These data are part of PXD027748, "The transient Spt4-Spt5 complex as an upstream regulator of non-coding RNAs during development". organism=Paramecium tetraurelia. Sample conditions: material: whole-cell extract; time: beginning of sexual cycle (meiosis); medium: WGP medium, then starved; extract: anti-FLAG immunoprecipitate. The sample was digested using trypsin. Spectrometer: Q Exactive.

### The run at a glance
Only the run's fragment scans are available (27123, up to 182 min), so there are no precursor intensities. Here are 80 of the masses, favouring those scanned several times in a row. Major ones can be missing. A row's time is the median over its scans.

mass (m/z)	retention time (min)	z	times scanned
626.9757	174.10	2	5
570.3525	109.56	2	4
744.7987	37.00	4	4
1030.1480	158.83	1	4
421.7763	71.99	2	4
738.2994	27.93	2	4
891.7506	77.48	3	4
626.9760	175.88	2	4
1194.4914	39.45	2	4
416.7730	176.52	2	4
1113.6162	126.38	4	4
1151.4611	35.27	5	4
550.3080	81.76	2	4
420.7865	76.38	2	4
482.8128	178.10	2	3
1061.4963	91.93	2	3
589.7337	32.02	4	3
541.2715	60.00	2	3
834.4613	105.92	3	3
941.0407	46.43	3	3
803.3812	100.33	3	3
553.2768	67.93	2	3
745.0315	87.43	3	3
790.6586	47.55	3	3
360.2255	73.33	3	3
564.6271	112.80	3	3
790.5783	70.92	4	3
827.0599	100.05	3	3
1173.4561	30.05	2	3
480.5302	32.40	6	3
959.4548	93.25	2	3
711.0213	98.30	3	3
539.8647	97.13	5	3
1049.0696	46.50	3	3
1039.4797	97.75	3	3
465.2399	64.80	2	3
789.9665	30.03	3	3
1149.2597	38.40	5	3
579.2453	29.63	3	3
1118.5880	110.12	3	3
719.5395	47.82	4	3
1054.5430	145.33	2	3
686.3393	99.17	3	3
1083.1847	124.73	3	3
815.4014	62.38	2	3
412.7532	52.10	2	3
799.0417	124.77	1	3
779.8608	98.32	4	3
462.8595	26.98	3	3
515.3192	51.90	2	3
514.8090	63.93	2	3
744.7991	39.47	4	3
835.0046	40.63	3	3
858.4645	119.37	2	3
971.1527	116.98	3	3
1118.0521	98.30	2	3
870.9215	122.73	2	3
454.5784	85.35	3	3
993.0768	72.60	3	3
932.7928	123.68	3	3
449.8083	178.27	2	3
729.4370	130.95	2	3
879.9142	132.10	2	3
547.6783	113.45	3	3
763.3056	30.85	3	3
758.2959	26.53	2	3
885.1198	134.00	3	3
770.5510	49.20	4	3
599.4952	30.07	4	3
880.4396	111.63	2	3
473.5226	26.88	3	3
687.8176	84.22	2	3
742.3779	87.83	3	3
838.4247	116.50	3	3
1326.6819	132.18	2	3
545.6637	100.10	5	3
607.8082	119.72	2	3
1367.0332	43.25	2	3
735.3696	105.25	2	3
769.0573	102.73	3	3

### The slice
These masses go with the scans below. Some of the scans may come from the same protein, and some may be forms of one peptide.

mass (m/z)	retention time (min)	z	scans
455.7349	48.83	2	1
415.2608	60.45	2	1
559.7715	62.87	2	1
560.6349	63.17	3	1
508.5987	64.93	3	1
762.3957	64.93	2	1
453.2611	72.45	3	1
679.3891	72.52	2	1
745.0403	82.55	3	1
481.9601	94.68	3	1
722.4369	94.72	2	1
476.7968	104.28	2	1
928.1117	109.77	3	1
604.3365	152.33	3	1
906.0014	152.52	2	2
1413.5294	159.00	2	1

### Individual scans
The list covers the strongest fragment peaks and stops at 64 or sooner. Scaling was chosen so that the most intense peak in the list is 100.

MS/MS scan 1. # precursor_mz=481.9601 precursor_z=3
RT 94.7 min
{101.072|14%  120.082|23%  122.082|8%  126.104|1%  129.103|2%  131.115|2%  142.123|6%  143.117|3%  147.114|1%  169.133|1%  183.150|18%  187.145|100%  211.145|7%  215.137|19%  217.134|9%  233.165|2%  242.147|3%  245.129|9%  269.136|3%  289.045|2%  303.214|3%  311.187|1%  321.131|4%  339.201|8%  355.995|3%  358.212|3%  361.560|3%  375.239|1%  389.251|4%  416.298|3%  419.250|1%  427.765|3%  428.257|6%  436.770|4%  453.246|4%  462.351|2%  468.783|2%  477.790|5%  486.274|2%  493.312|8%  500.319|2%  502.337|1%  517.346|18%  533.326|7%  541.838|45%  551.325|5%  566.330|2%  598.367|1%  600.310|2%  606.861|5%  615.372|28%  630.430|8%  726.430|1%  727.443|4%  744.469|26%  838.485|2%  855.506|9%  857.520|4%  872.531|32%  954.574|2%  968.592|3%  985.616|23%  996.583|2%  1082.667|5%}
Rank 1: TIFPLQNITLRK (high, 99%)
Explained peaks: 187.15 is a2, 541.84 is y9²⁺, 872.53 is y7, 615.37 is y10²⁺, 744.47 is y6, 985.62 is y8, 120.08 is immonium F, 215.14 is b2, 517.35 is y4, 183.15 is internal PL-CO, 101.07 is immonium Q, 245.13 is internal FP, 217.13 is internal FP-CO, 855.51 is y7-NH3, 630.43 is y5, 339.20 is internal PLQ, 493.31 is y8²⁺, 211.15 is internal PL, 533.33 is y9-NH3²⁺, 428.26 is y7-NH3²⁺, 1082.67 is y9, 606.86 is y10-NH3²⁺, 727.44 is y6-NH3, 436.77 is y7²⁺, 453.25 is internal PLQN, 416.30 is y3, 361.56 is y9³⁺, 968.59 is y8-NH3, 427.77 is y7-H2O²⁺, 358.21 is internal IFP, 303.21 is y2, 486.27 is internal FPLQ, 129.10 is y1-H2O, 566.33 is internal PLQNI, 500.32 is y4-NH3, 147.11 is y1

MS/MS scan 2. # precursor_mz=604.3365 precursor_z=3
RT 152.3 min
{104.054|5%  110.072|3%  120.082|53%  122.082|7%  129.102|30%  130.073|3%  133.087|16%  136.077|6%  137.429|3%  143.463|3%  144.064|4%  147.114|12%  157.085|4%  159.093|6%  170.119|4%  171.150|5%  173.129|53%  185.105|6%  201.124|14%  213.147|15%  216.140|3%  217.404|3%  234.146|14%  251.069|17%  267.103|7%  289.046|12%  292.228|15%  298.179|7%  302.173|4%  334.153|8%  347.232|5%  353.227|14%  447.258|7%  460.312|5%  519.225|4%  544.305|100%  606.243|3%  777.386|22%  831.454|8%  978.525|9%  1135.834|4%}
Rank 1: SITTLLGFFNQEILSK (high, 99%)
Explained peaks: 173.13 is a2, 120.08 is immonium F, 129.10 is y1-H2O, 201.12 is b2, 234.15 is y2, 147.11 is y1, 978.53 is y8, 831.45 is y7, 460.31 is y4, 347.23 is y3, 302.17 is b3, 519.23 is internal FNQE

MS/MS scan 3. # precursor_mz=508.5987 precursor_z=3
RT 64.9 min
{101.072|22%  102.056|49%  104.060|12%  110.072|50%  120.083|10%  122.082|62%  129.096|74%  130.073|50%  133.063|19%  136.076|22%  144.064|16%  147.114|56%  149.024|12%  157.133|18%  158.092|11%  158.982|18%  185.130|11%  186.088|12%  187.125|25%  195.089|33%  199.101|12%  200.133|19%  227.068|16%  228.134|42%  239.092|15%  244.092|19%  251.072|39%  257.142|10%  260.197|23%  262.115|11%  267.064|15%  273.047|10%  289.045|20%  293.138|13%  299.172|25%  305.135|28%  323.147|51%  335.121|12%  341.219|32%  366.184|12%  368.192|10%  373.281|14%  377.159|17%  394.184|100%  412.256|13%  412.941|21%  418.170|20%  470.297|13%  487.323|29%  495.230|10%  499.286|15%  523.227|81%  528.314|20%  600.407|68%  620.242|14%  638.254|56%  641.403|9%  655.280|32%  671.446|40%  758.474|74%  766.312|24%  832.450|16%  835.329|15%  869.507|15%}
Rank 1: HGQAEDQSALNLIK (high, 99%)
Explained peaks: 394.18 is b4, 523.23 is b5, 758.47 is y7, 600.41 is y5, 638.25 is b6, 147.11 is y1, 323.15 is b3, 110.07 is immonium H, 102.06 is immonium E, 228.13 is internal LN, 671.45 is y6, 195.09 is b2, 341.22 is internal LNL, 487.32 is y4, 305.14 is b3-H2O, 299.17 is internal ALN, 766.31 is b7, 260.20 is y2, 101.07 is immonium Q, 418.17 is b8-H2O²⁺, 244.09 is internal DQ, 157.13 is internal AL-CO, 377.16 is b4-NH3, 869.51 is y8-NH3, 835.33 is b8-H2O, 373.28 is y3, 620.24 is b6-H2O, 412.26 is internal ALNL, 470.30 is y4-NH3, 186.09 is internal GQ, 158.09 is internal GQ-CO, 262.12 is b5²⁺, 185.13 is internal AL, 495.23 is a5

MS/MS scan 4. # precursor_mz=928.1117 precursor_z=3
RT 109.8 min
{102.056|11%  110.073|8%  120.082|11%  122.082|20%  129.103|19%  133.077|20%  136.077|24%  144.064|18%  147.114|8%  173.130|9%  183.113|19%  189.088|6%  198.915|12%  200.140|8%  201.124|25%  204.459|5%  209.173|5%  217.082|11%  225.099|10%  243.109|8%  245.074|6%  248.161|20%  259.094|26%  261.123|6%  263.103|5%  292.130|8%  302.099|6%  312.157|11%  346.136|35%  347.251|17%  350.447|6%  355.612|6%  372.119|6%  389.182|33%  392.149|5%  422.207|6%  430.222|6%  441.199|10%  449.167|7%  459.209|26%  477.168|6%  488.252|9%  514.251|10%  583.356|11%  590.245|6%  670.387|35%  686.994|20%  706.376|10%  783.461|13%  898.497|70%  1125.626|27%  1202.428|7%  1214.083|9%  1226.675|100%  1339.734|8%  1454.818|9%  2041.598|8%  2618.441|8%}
Rank 1: LSEEMFDEGYQNITNIDISHVVTK (high, 99%)
Explained peaks: 1226.68 is y11, 898.50 is y8, 670.39 is y6, 1125.63 is y10, 459.21 is b4, 259.09 is internal EE, 201.12 is b2, 136.08 is immonium Y, 248.16 is y2, 183.11 is b2-H2O, 129.10 is y1-H2O, 783.46 is y7, 312.16 is b3-H2O, 583.36 is y5, 102.06 is immonium E, 120.08 is immonium F, 217.08 is internal SE, 441.20 is b4-H2O, 225.10 is internal SH, 173.13 is a2, 243.11 is internal QN, 147.11 is y1, 292.13 is internal YQ, 110.07 is immonium H, 449.17 is internal FDEG, 590.25 is b5, 477.17 is internal SEEM, 302.10 is internal DEG, 189.09 is internal SE-CO, 263.10 is internal FD

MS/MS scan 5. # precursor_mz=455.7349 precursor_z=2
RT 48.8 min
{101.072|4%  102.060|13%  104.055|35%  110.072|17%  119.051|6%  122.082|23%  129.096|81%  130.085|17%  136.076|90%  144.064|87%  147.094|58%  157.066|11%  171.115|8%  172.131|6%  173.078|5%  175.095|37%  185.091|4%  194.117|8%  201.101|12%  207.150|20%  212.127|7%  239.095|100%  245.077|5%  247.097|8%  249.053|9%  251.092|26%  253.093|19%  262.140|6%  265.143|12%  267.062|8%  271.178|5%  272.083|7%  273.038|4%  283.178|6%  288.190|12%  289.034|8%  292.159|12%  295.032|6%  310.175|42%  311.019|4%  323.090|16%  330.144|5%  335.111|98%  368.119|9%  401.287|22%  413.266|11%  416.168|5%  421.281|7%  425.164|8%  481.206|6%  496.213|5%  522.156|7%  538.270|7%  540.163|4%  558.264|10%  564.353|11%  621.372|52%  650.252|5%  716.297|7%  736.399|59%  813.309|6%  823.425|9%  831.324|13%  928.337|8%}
Rank 1: SSDGYILR (high, 99%)
Explained peaks: 136.08 is immonium Y, 736.40 is y6, 621.37 is y5, 401.29 is y3, 564.35 is y4, 823.43 is y7, 271.18 is y2-NH3

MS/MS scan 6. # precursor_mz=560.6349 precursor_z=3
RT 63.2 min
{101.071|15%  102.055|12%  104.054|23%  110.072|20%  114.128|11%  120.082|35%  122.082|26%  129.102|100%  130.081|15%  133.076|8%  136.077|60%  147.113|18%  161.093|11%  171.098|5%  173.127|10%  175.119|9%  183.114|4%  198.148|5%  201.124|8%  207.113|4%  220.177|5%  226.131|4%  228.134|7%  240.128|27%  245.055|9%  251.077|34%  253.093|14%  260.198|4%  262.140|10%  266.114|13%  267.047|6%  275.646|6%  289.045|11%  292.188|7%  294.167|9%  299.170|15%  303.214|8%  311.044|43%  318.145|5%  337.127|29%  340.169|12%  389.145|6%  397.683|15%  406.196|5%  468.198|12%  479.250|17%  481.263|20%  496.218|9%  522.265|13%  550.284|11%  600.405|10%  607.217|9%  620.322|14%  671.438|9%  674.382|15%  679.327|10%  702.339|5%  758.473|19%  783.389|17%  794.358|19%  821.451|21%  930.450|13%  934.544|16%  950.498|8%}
Relative to scan 3, this peptide measures about 156.11 Da heavier. The peaks in common include that scan's y1, y2, y5, y6 and y7. Moved by the same mass, divided by the ion's charge: that scan's b3 to 479.25 (b4 here), b4 to 550.28 (b5 here), b5 to 679.33 (b6 here), b5²⁺ to 340.17 (b6²⁺ here), b6 to 794.36 (b7 here).
Rank 1: RHGQAEDQSALNLIK (high, 99%)
Explained peaks: 129.10 is y1-H2O, 240.13 is b4²⁺, 110.07 is immonium H, 758.47 is y7, 794.36 is b7, 147.11 is y1, 479.25 is b4, 299.17 is internal ALN, 397.68 is b7²⁺, 101.07 is immonium Q, 340.17 is b6²⁺, 102.06 is immonium E, 550.28 is b5, 600.41 is y5, 679.33 is b6, 496.22 is b9-H2O²⁺, 671.44 is y6, 294.17 is b2, 275.65 is b5²⁺, 702.34 is b13-NH3²⁺, 260.20 is y2

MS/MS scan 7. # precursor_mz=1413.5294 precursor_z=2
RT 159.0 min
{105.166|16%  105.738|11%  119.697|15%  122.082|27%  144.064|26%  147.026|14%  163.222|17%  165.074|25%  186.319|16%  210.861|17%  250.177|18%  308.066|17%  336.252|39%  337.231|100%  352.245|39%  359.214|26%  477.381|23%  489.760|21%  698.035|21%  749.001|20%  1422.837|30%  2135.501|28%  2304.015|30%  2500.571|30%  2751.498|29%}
Rank 1: not identified

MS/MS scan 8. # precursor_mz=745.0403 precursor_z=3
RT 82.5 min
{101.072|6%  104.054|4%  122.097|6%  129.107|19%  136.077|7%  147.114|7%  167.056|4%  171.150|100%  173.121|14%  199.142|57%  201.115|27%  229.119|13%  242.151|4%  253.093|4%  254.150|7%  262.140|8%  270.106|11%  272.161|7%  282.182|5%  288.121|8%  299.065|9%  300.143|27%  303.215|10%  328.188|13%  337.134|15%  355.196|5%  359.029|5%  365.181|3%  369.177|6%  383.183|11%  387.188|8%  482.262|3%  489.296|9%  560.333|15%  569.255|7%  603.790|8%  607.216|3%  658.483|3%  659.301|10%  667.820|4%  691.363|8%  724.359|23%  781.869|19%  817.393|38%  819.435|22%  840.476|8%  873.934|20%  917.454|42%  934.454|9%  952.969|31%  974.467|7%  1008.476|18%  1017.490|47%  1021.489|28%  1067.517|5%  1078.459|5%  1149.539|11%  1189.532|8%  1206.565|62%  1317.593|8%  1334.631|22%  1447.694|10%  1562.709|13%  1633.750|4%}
Rank 1: VVEASLADLQGQSDQMAWRK via the M+1 peak (high, 99%)
Explained peaks: 171.15 is a2, 1206.57 is y10, 199.14 is b2, 1017.49 is y18²⁺, 917.45 is y16²⁺, 817.39 is y14²⁺, 952.97 is y17²⁺, 1021.49 is y8, 724.36 is y12²⁺, 819.44 is y6, 1334.63 is y11, 873.93 is y15²⁺, 781.87 is y13²⁺, 1008.48 is y18-H2O²⁺, 560.33 is y4, 1562.71 is y13, 328.19 is b3, 229.12 is internal VE, 1149.54 is y9, 1447.69 is y12, 303.22 is y2, 659.30 is y11-NH3²⁺, 934.45 is y7, 489.30 is y3, 387.19 is internal VEAS, 288.12 is internal EAS, 691.36 is y5, 603.79 is y10²⁺, 1317.59 is y11-NH3, 1189.53 is y10-NH3, 254.15 is internal ASL-H2O, 272.16 is internal ASL, 147.11 is y1, 101.07 is immonium Q, 1633.75 is y14, 242.15 is internal LQ, 104.05 is immonium M, 667.82 is y11²⁺

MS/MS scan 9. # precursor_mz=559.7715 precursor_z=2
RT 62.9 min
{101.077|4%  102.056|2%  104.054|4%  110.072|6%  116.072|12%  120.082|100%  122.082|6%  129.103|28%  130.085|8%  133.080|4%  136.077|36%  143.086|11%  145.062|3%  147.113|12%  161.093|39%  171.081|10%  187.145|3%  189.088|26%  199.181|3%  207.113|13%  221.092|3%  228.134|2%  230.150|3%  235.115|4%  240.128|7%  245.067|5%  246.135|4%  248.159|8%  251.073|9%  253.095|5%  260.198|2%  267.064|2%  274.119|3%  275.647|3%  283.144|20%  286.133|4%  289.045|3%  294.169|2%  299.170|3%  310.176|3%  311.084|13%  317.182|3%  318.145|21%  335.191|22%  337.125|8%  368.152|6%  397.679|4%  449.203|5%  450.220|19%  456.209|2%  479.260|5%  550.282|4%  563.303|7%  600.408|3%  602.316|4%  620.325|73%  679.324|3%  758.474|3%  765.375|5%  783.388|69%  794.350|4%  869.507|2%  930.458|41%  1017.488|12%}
Rank 1: TSFYGLDSTK (high, 99%)
Explained peaks: 120.08 is immonium F, 620.33 is y6, 783.39 is y7, 930.46 is y8, 161.09 is a2, 136.08 is immonium Y, 129.10 is y1-H2O, 189.09 is b2, 335.19 is y3, 318.15 is b3-H2O, 450.22 is y4, 1017.49 is y9, 147.11 is y1, 130.09 is y1-NH3, 248.16 is y2, 563.30 is y5, 449.20 is internal YGLD, 765.38 is y7-H2O, 602.32 is y6-H2O, 221.09 is internal YG, 230.15 is y2-H2O, 317.18 is y3-H2O
Probable second peptide in the scan: RHGQAEDQSALNLIK (3+), giving 260.20 is y2, 294.17 is b2, 550.28 is b5, 600.41 is y5, 679.32 is b6, 758.47 is y7, 794.35 is b7

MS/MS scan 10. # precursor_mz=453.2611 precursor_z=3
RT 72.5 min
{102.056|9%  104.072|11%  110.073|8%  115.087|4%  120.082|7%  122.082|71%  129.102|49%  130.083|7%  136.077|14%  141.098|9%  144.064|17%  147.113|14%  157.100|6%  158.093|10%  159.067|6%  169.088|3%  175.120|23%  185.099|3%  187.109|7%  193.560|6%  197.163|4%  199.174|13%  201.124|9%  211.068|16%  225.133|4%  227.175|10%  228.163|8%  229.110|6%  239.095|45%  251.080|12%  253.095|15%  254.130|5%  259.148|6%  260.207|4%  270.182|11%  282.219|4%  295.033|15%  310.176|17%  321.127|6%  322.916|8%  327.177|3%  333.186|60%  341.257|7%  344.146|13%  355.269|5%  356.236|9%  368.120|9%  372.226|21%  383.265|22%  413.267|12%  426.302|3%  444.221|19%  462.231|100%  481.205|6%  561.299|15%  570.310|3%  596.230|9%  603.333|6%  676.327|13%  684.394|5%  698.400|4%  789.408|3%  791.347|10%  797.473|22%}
Rank 1: VKLIIDDVEGTR (high, 99%)
Explained peaks: 462.23 is y4, 333.19 is y3, 175.12 is y1, 797.47 is b7, 444.22 is y4-H2O, 561.30 is y5, 344.15 is internal IDD, 676.33 is y6, 791.35 is y7, 158.09 is y1-NH3, 102.06 is immonium E, 341.26 is b3, 355.27 is internal KLI

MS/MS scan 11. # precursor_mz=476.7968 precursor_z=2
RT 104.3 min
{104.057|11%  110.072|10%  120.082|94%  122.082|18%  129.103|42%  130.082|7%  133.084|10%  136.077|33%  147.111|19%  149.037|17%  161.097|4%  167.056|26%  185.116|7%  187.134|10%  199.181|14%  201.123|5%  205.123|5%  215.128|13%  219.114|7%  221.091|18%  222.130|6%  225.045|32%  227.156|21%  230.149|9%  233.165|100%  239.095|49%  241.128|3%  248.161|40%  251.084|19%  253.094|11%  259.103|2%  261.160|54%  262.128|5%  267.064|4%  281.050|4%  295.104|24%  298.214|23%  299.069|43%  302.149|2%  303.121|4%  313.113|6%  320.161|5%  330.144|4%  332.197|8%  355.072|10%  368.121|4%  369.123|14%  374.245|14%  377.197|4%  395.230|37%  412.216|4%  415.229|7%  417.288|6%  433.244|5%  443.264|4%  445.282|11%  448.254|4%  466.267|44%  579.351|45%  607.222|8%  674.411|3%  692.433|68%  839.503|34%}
Rank 1: IFIIAFTK (high, 99%)
Explained peaks: 233.17 is a2, 120.08 is immonium F, 692.43 is y6, 261.16 is b2, 579.35 is y5, 466.27 is y4, 129.10 is y1-H2O, 248.16 is y2, 395.23 is y3, 839.50 is y7, 298.21 is internal IIA, 147.11 is y1, 374.25 is b3, 445.28 is internal FIIA, 230.15 is y2-H2O, 332.20 is internal IAF, 219.11 is internal AF, 320.16 is internal AFT, 433.24 is internal IAFT, 448.25 is y4-H2O, 302.15 is internal AFT-H2O

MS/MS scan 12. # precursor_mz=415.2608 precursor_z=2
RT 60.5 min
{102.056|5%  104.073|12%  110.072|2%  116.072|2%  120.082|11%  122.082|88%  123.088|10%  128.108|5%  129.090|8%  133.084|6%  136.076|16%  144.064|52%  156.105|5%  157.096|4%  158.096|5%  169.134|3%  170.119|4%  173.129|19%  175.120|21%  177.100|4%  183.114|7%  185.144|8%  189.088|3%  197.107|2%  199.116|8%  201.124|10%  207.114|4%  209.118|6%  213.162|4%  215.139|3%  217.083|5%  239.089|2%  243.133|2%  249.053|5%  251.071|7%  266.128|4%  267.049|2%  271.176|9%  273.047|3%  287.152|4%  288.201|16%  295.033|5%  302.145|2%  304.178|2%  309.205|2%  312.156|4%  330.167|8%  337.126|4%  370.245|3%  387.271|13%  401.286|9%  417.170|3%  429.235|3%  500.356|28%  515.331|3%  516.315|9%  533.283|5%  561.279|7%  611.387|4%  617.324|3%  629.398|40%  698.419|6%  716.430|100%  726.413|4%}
Rank 1: ISEIVLR (high, 99%)
Explained peaks: 716.43 is y6, 629.40 is y5, 500.36 is y4, 175.12 is y1, 173.13 is a2, 288.20 is y2, 387.27 is y3, 201.12 is b2, 271.18 is y2-NH3, 330.17 is b3, 183.11 is b2-H2O, 698.42 is y6-H2O, 102.06 is immonium E, 217.08 is internal SE, 312.16 is b3-H2O, 213.16 is internal IV, 611.39 is y5-H2O, 429.24 is internal SEIV, 370.25 is y3-NH3, 189.09 is internal SE-CO, 215.14 is internal EI-CO, 243.13 is internal EI

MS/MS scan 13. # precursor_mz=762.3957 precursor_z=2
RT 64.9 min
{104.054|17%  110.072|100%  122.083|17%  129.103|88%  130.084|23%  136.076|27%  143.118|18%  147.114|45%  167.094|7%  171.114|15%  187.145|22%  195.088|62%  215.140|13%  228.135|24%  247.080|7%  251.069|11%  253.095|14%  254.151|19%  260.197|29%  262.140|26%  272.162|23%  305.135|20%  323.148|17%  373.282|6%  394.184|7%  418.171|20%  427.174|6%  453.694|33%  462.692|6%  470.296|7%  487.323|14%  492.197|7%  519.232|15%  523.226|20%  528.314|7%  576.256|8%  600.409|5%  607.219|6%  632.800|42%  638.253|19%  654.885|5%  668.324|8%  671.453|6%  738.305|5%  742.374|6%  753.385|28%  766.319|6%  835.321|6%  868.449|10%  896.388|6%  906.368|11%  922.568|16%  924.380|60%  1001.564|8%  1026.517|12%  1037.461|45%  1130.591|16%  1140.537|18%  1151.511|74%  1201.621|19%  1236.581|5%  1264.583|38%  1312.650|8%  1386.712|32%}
The same neutral mass as scan 3, in a different charge state and at about the same time. Recurring here: that scan's b6, b7, y1, y2, y3, y4, y5 and y6.
Rank 1: HGQAEDQSALNLIK (high, 99%)
Explained peaks: 110.07 is immonium H, 129.10 is y1-H2O, 1151.51 is b11, 195.09 is b2, 924.38 is b9, 1037.46 is b10, 147.11 is y1, 632.80 is b12²⁺, 1264.58 is b12, 453.69 is b9-H2O²⁺, 1386.71 is y13, 260.20 is y2, 753.39 is parent-H2O²⁺, 228.14 is internal LN, 130.08 is y1-NH3, 272.16 is internal SAL, 523.23 is b5, 418.17 is b8-H2O²⁺, 305.14 is b3-H2O, 638.25 is b6, 1201.62 is y11, 254.15 is internal SAL-H2O, 323.15 is b3, 1130.59 is y10, 519.23 is b10²⁺, 487.32 is y4, 906.37 is b9-H2O, 1001.56 is y9, 1312.65 is y12-NH3, 576.26 is b11²⁺, 394.18 is b4, 167.09 is a2, 470.30 is y4-NH3, 835.32 is b8-H2O, 896.39 is a9, 373.28 is y3, 427.17 is b8²⁺, 462.69 is b9²⁺, 766.32 is b7, 671.45 is y6, 600.41 is y5

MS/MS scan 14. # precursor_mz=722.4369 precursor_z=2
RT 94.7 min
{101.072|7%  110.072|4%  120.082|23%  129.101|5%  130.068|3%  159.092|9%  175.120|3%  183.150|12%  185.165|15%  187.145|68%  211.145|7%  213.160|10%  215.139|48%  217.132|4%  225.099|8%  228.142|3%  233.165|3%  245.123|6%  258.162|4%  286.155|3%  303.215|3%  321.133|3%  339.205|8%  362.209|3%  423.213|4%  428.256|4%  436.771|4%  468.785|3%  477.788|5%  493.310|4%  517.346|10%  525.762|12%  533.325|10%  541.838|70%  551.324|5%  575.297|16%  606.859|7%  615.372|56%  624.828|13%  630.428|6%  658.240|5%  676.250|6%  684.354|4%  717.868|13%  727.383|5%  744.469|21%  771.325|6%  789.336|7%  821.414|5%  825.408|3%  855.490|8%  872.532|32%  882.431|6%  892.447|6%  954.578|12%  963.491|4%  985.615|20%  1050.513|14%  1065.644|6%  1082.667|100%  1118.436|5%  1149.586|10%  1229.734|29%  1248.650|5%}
Same neutral mass as scan 1, in a different charge state and at about the same time. Recurring here: that scan's y6, y7, y7²⁺, y8, y8²⁺, y9, y9²⁺ and y10²⁺.
Rank 1: TIFPLQNITLRK (high, 99%)
Explained peaks: 1082.67 is y9, 541.84 is y9²⁺, 187.15 is a2, 615.37 is y10²⁺, 215.14 is b2, 872.53 is y7, 1229.73 is y10, 120.08 is immonium F, 744.47 is y6, 985.62 is y8, 183.15 is internal PL-CO, 517.35 is y4, 533.33 is y9-NH3²⁺, 339.21 is internal PLQ, 101.07 is immonium Q, 211.15 is internal PL, 606.86 is y10-NH3²⁺, 1065.64 is y9-NH3, 630.43 is y5, 129.10 is y1-H2O, 493.31 is y8²⁺, 428.26 is y7-NH3²⁺, 436.77 is y7²⁺, 303.22 is y2, 362.21 is b3

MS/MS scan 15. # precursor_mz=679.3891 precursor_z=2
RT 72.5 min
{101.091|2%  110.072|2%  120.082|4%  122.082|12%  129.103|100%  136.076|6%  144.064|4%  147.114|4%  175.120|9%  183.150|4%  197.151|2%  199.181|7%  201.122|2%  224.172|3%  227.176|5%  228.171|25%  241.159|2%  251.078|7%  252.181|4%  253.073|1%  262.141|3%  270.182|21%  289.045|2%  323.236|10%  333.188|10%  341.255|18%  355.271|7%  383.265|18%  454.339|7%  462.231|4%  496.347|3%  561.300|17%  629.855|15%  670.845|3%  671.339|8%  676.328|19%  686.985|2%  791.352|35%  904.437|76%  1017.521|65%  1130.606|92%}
The same neutral mass as scan 10, at another charge and at about the same time. The peaks in common include that scan's b3, y1, y3, y4, y5, y6 and y7.
Rank 1: VKLIIDDVEGTR (high, 99%)
Explained peaks: 1130.61 is y10, 904.44 is y8, 1017.52 is y9, 791.35 is y7, 228.17 is b2, 676.33 is y6, 341.26 is b3, 561.30 is y5, 629.86 is y11²⁺, 333.19 is y3, 175.12 is y1, 355.27 is internal KLI, 199.18 is internal LI-CO, 454.34 is b4, 227.18 is internal LI, 462.23 is y4

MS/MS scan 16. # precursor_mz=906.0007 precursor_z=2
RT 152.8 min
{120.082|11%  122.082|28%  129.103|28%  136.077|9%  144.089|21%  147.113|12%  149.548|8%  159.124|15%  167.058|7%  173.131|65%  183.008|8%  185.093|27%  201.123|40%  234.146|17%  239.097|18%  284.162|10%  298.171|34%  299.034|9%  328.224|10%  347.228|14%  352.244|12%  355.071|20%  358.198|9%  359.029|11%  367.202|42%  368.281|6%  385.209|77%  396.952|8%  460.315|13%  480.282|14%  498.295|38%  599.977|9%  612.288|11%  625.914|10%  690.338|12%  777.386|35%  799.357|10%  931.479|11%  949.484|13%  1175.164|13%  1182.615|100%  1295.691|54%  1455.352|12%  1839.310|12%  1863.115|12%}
Same neutral mass as scan 2, at another charge and at about the same time. Recurring here: scan 2's b2, y1, y2, y3 and y4.
Rank 1: SITTLLGFFNQEILSK (fairly high, 90%)
Explained peaks: 1182.62 is y10, 385.21 is b4-H2O, 173.13 is a2, 1295.69 is y11, 201.12 is b2, 498.30 is b5-H2O, 129.10 is y1-H2O, 234.15 is y2, 347.23 is y3, 460.32 is y4, 147.11 is y1, 120.08 is immonium F, 328.22 is internal TLL, 284.16 is b3-H2O

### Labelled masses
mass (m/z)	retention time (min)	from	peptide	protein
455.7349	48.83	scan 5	SSDGYILR	Small ribosomal subunit protein eS1 (A0C5S9)
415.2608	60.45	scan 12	ISEIVLR	Small ribosomal subunit protein eS1 (A0C5S9)
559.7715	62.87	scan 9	TSFYGLDSTK	Small ribosomal subunit protein eS1 (A0C5S9)
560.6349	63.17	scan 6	RHGQAEDQSALNLIK	Small ribosomal subunit protein eS1 (A0C5S9)
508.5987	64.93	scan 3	HGQAEDQSALNLIK	Small ribosomal subunit protein eS1 (A0C5S9)
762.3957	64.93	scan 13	HGQAEDQSALNLIK	Small ribosomal subunit protein eS1 (A0C5S9)
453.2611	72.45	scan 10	VKLIIDDVEGTR	Small ribosomal subunit protein eS1 (A0C5S9)
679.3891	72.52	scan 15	VKLIIDDVEGTR	Small ribosomal subunit protein eS1 (A0C5S9)
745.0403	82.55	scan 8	VVEASLADLQGQSDQMAWRK via the M+1 peak	Small ribosomal subunit protein eS1 (A0C5S9)
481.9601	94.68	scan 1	TIFPLQNITLRK	Small ribosomal subunit protein eS1 (A0C5S9)
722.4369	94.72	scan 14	TIFPLQNITLRK	Small ribosomal subunit protein eS1 (A0C5S9)
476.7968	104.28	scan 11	IFIIAFTK	Small ribosomal subunit protein eS1 (A0C5S9)
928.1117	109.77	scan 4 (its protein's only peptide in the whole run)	LSEEMFDEGYQNITNIDISHVVTK	Methyltransferase type 11 domain-containing protein (A0E2S4) (rests on one peptide)
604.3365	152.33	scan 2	SITTLLGFFNQEILSK	Small ribosomal subunit protein eS1 (A0C5S9)
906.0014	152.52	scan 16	SITTLLGFFNQEILSK	Small ribosomal subunit protein eS1 (A0C5S9)
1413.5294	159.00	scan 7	unknown	-

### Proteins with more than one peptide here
- Scans 1, 2, 3, 5, 6, 8, 9, 10, 11, 12, 13, 14, 15 and 16: 10 peptides of Small ribosomal subunit protein eS1 (GSPATT00035275001, A0C5S9). These scans cover residues 63-94, 97-106, 128-143, 167-173, 179-194, 202-213 and 243-257 of its 271 residues.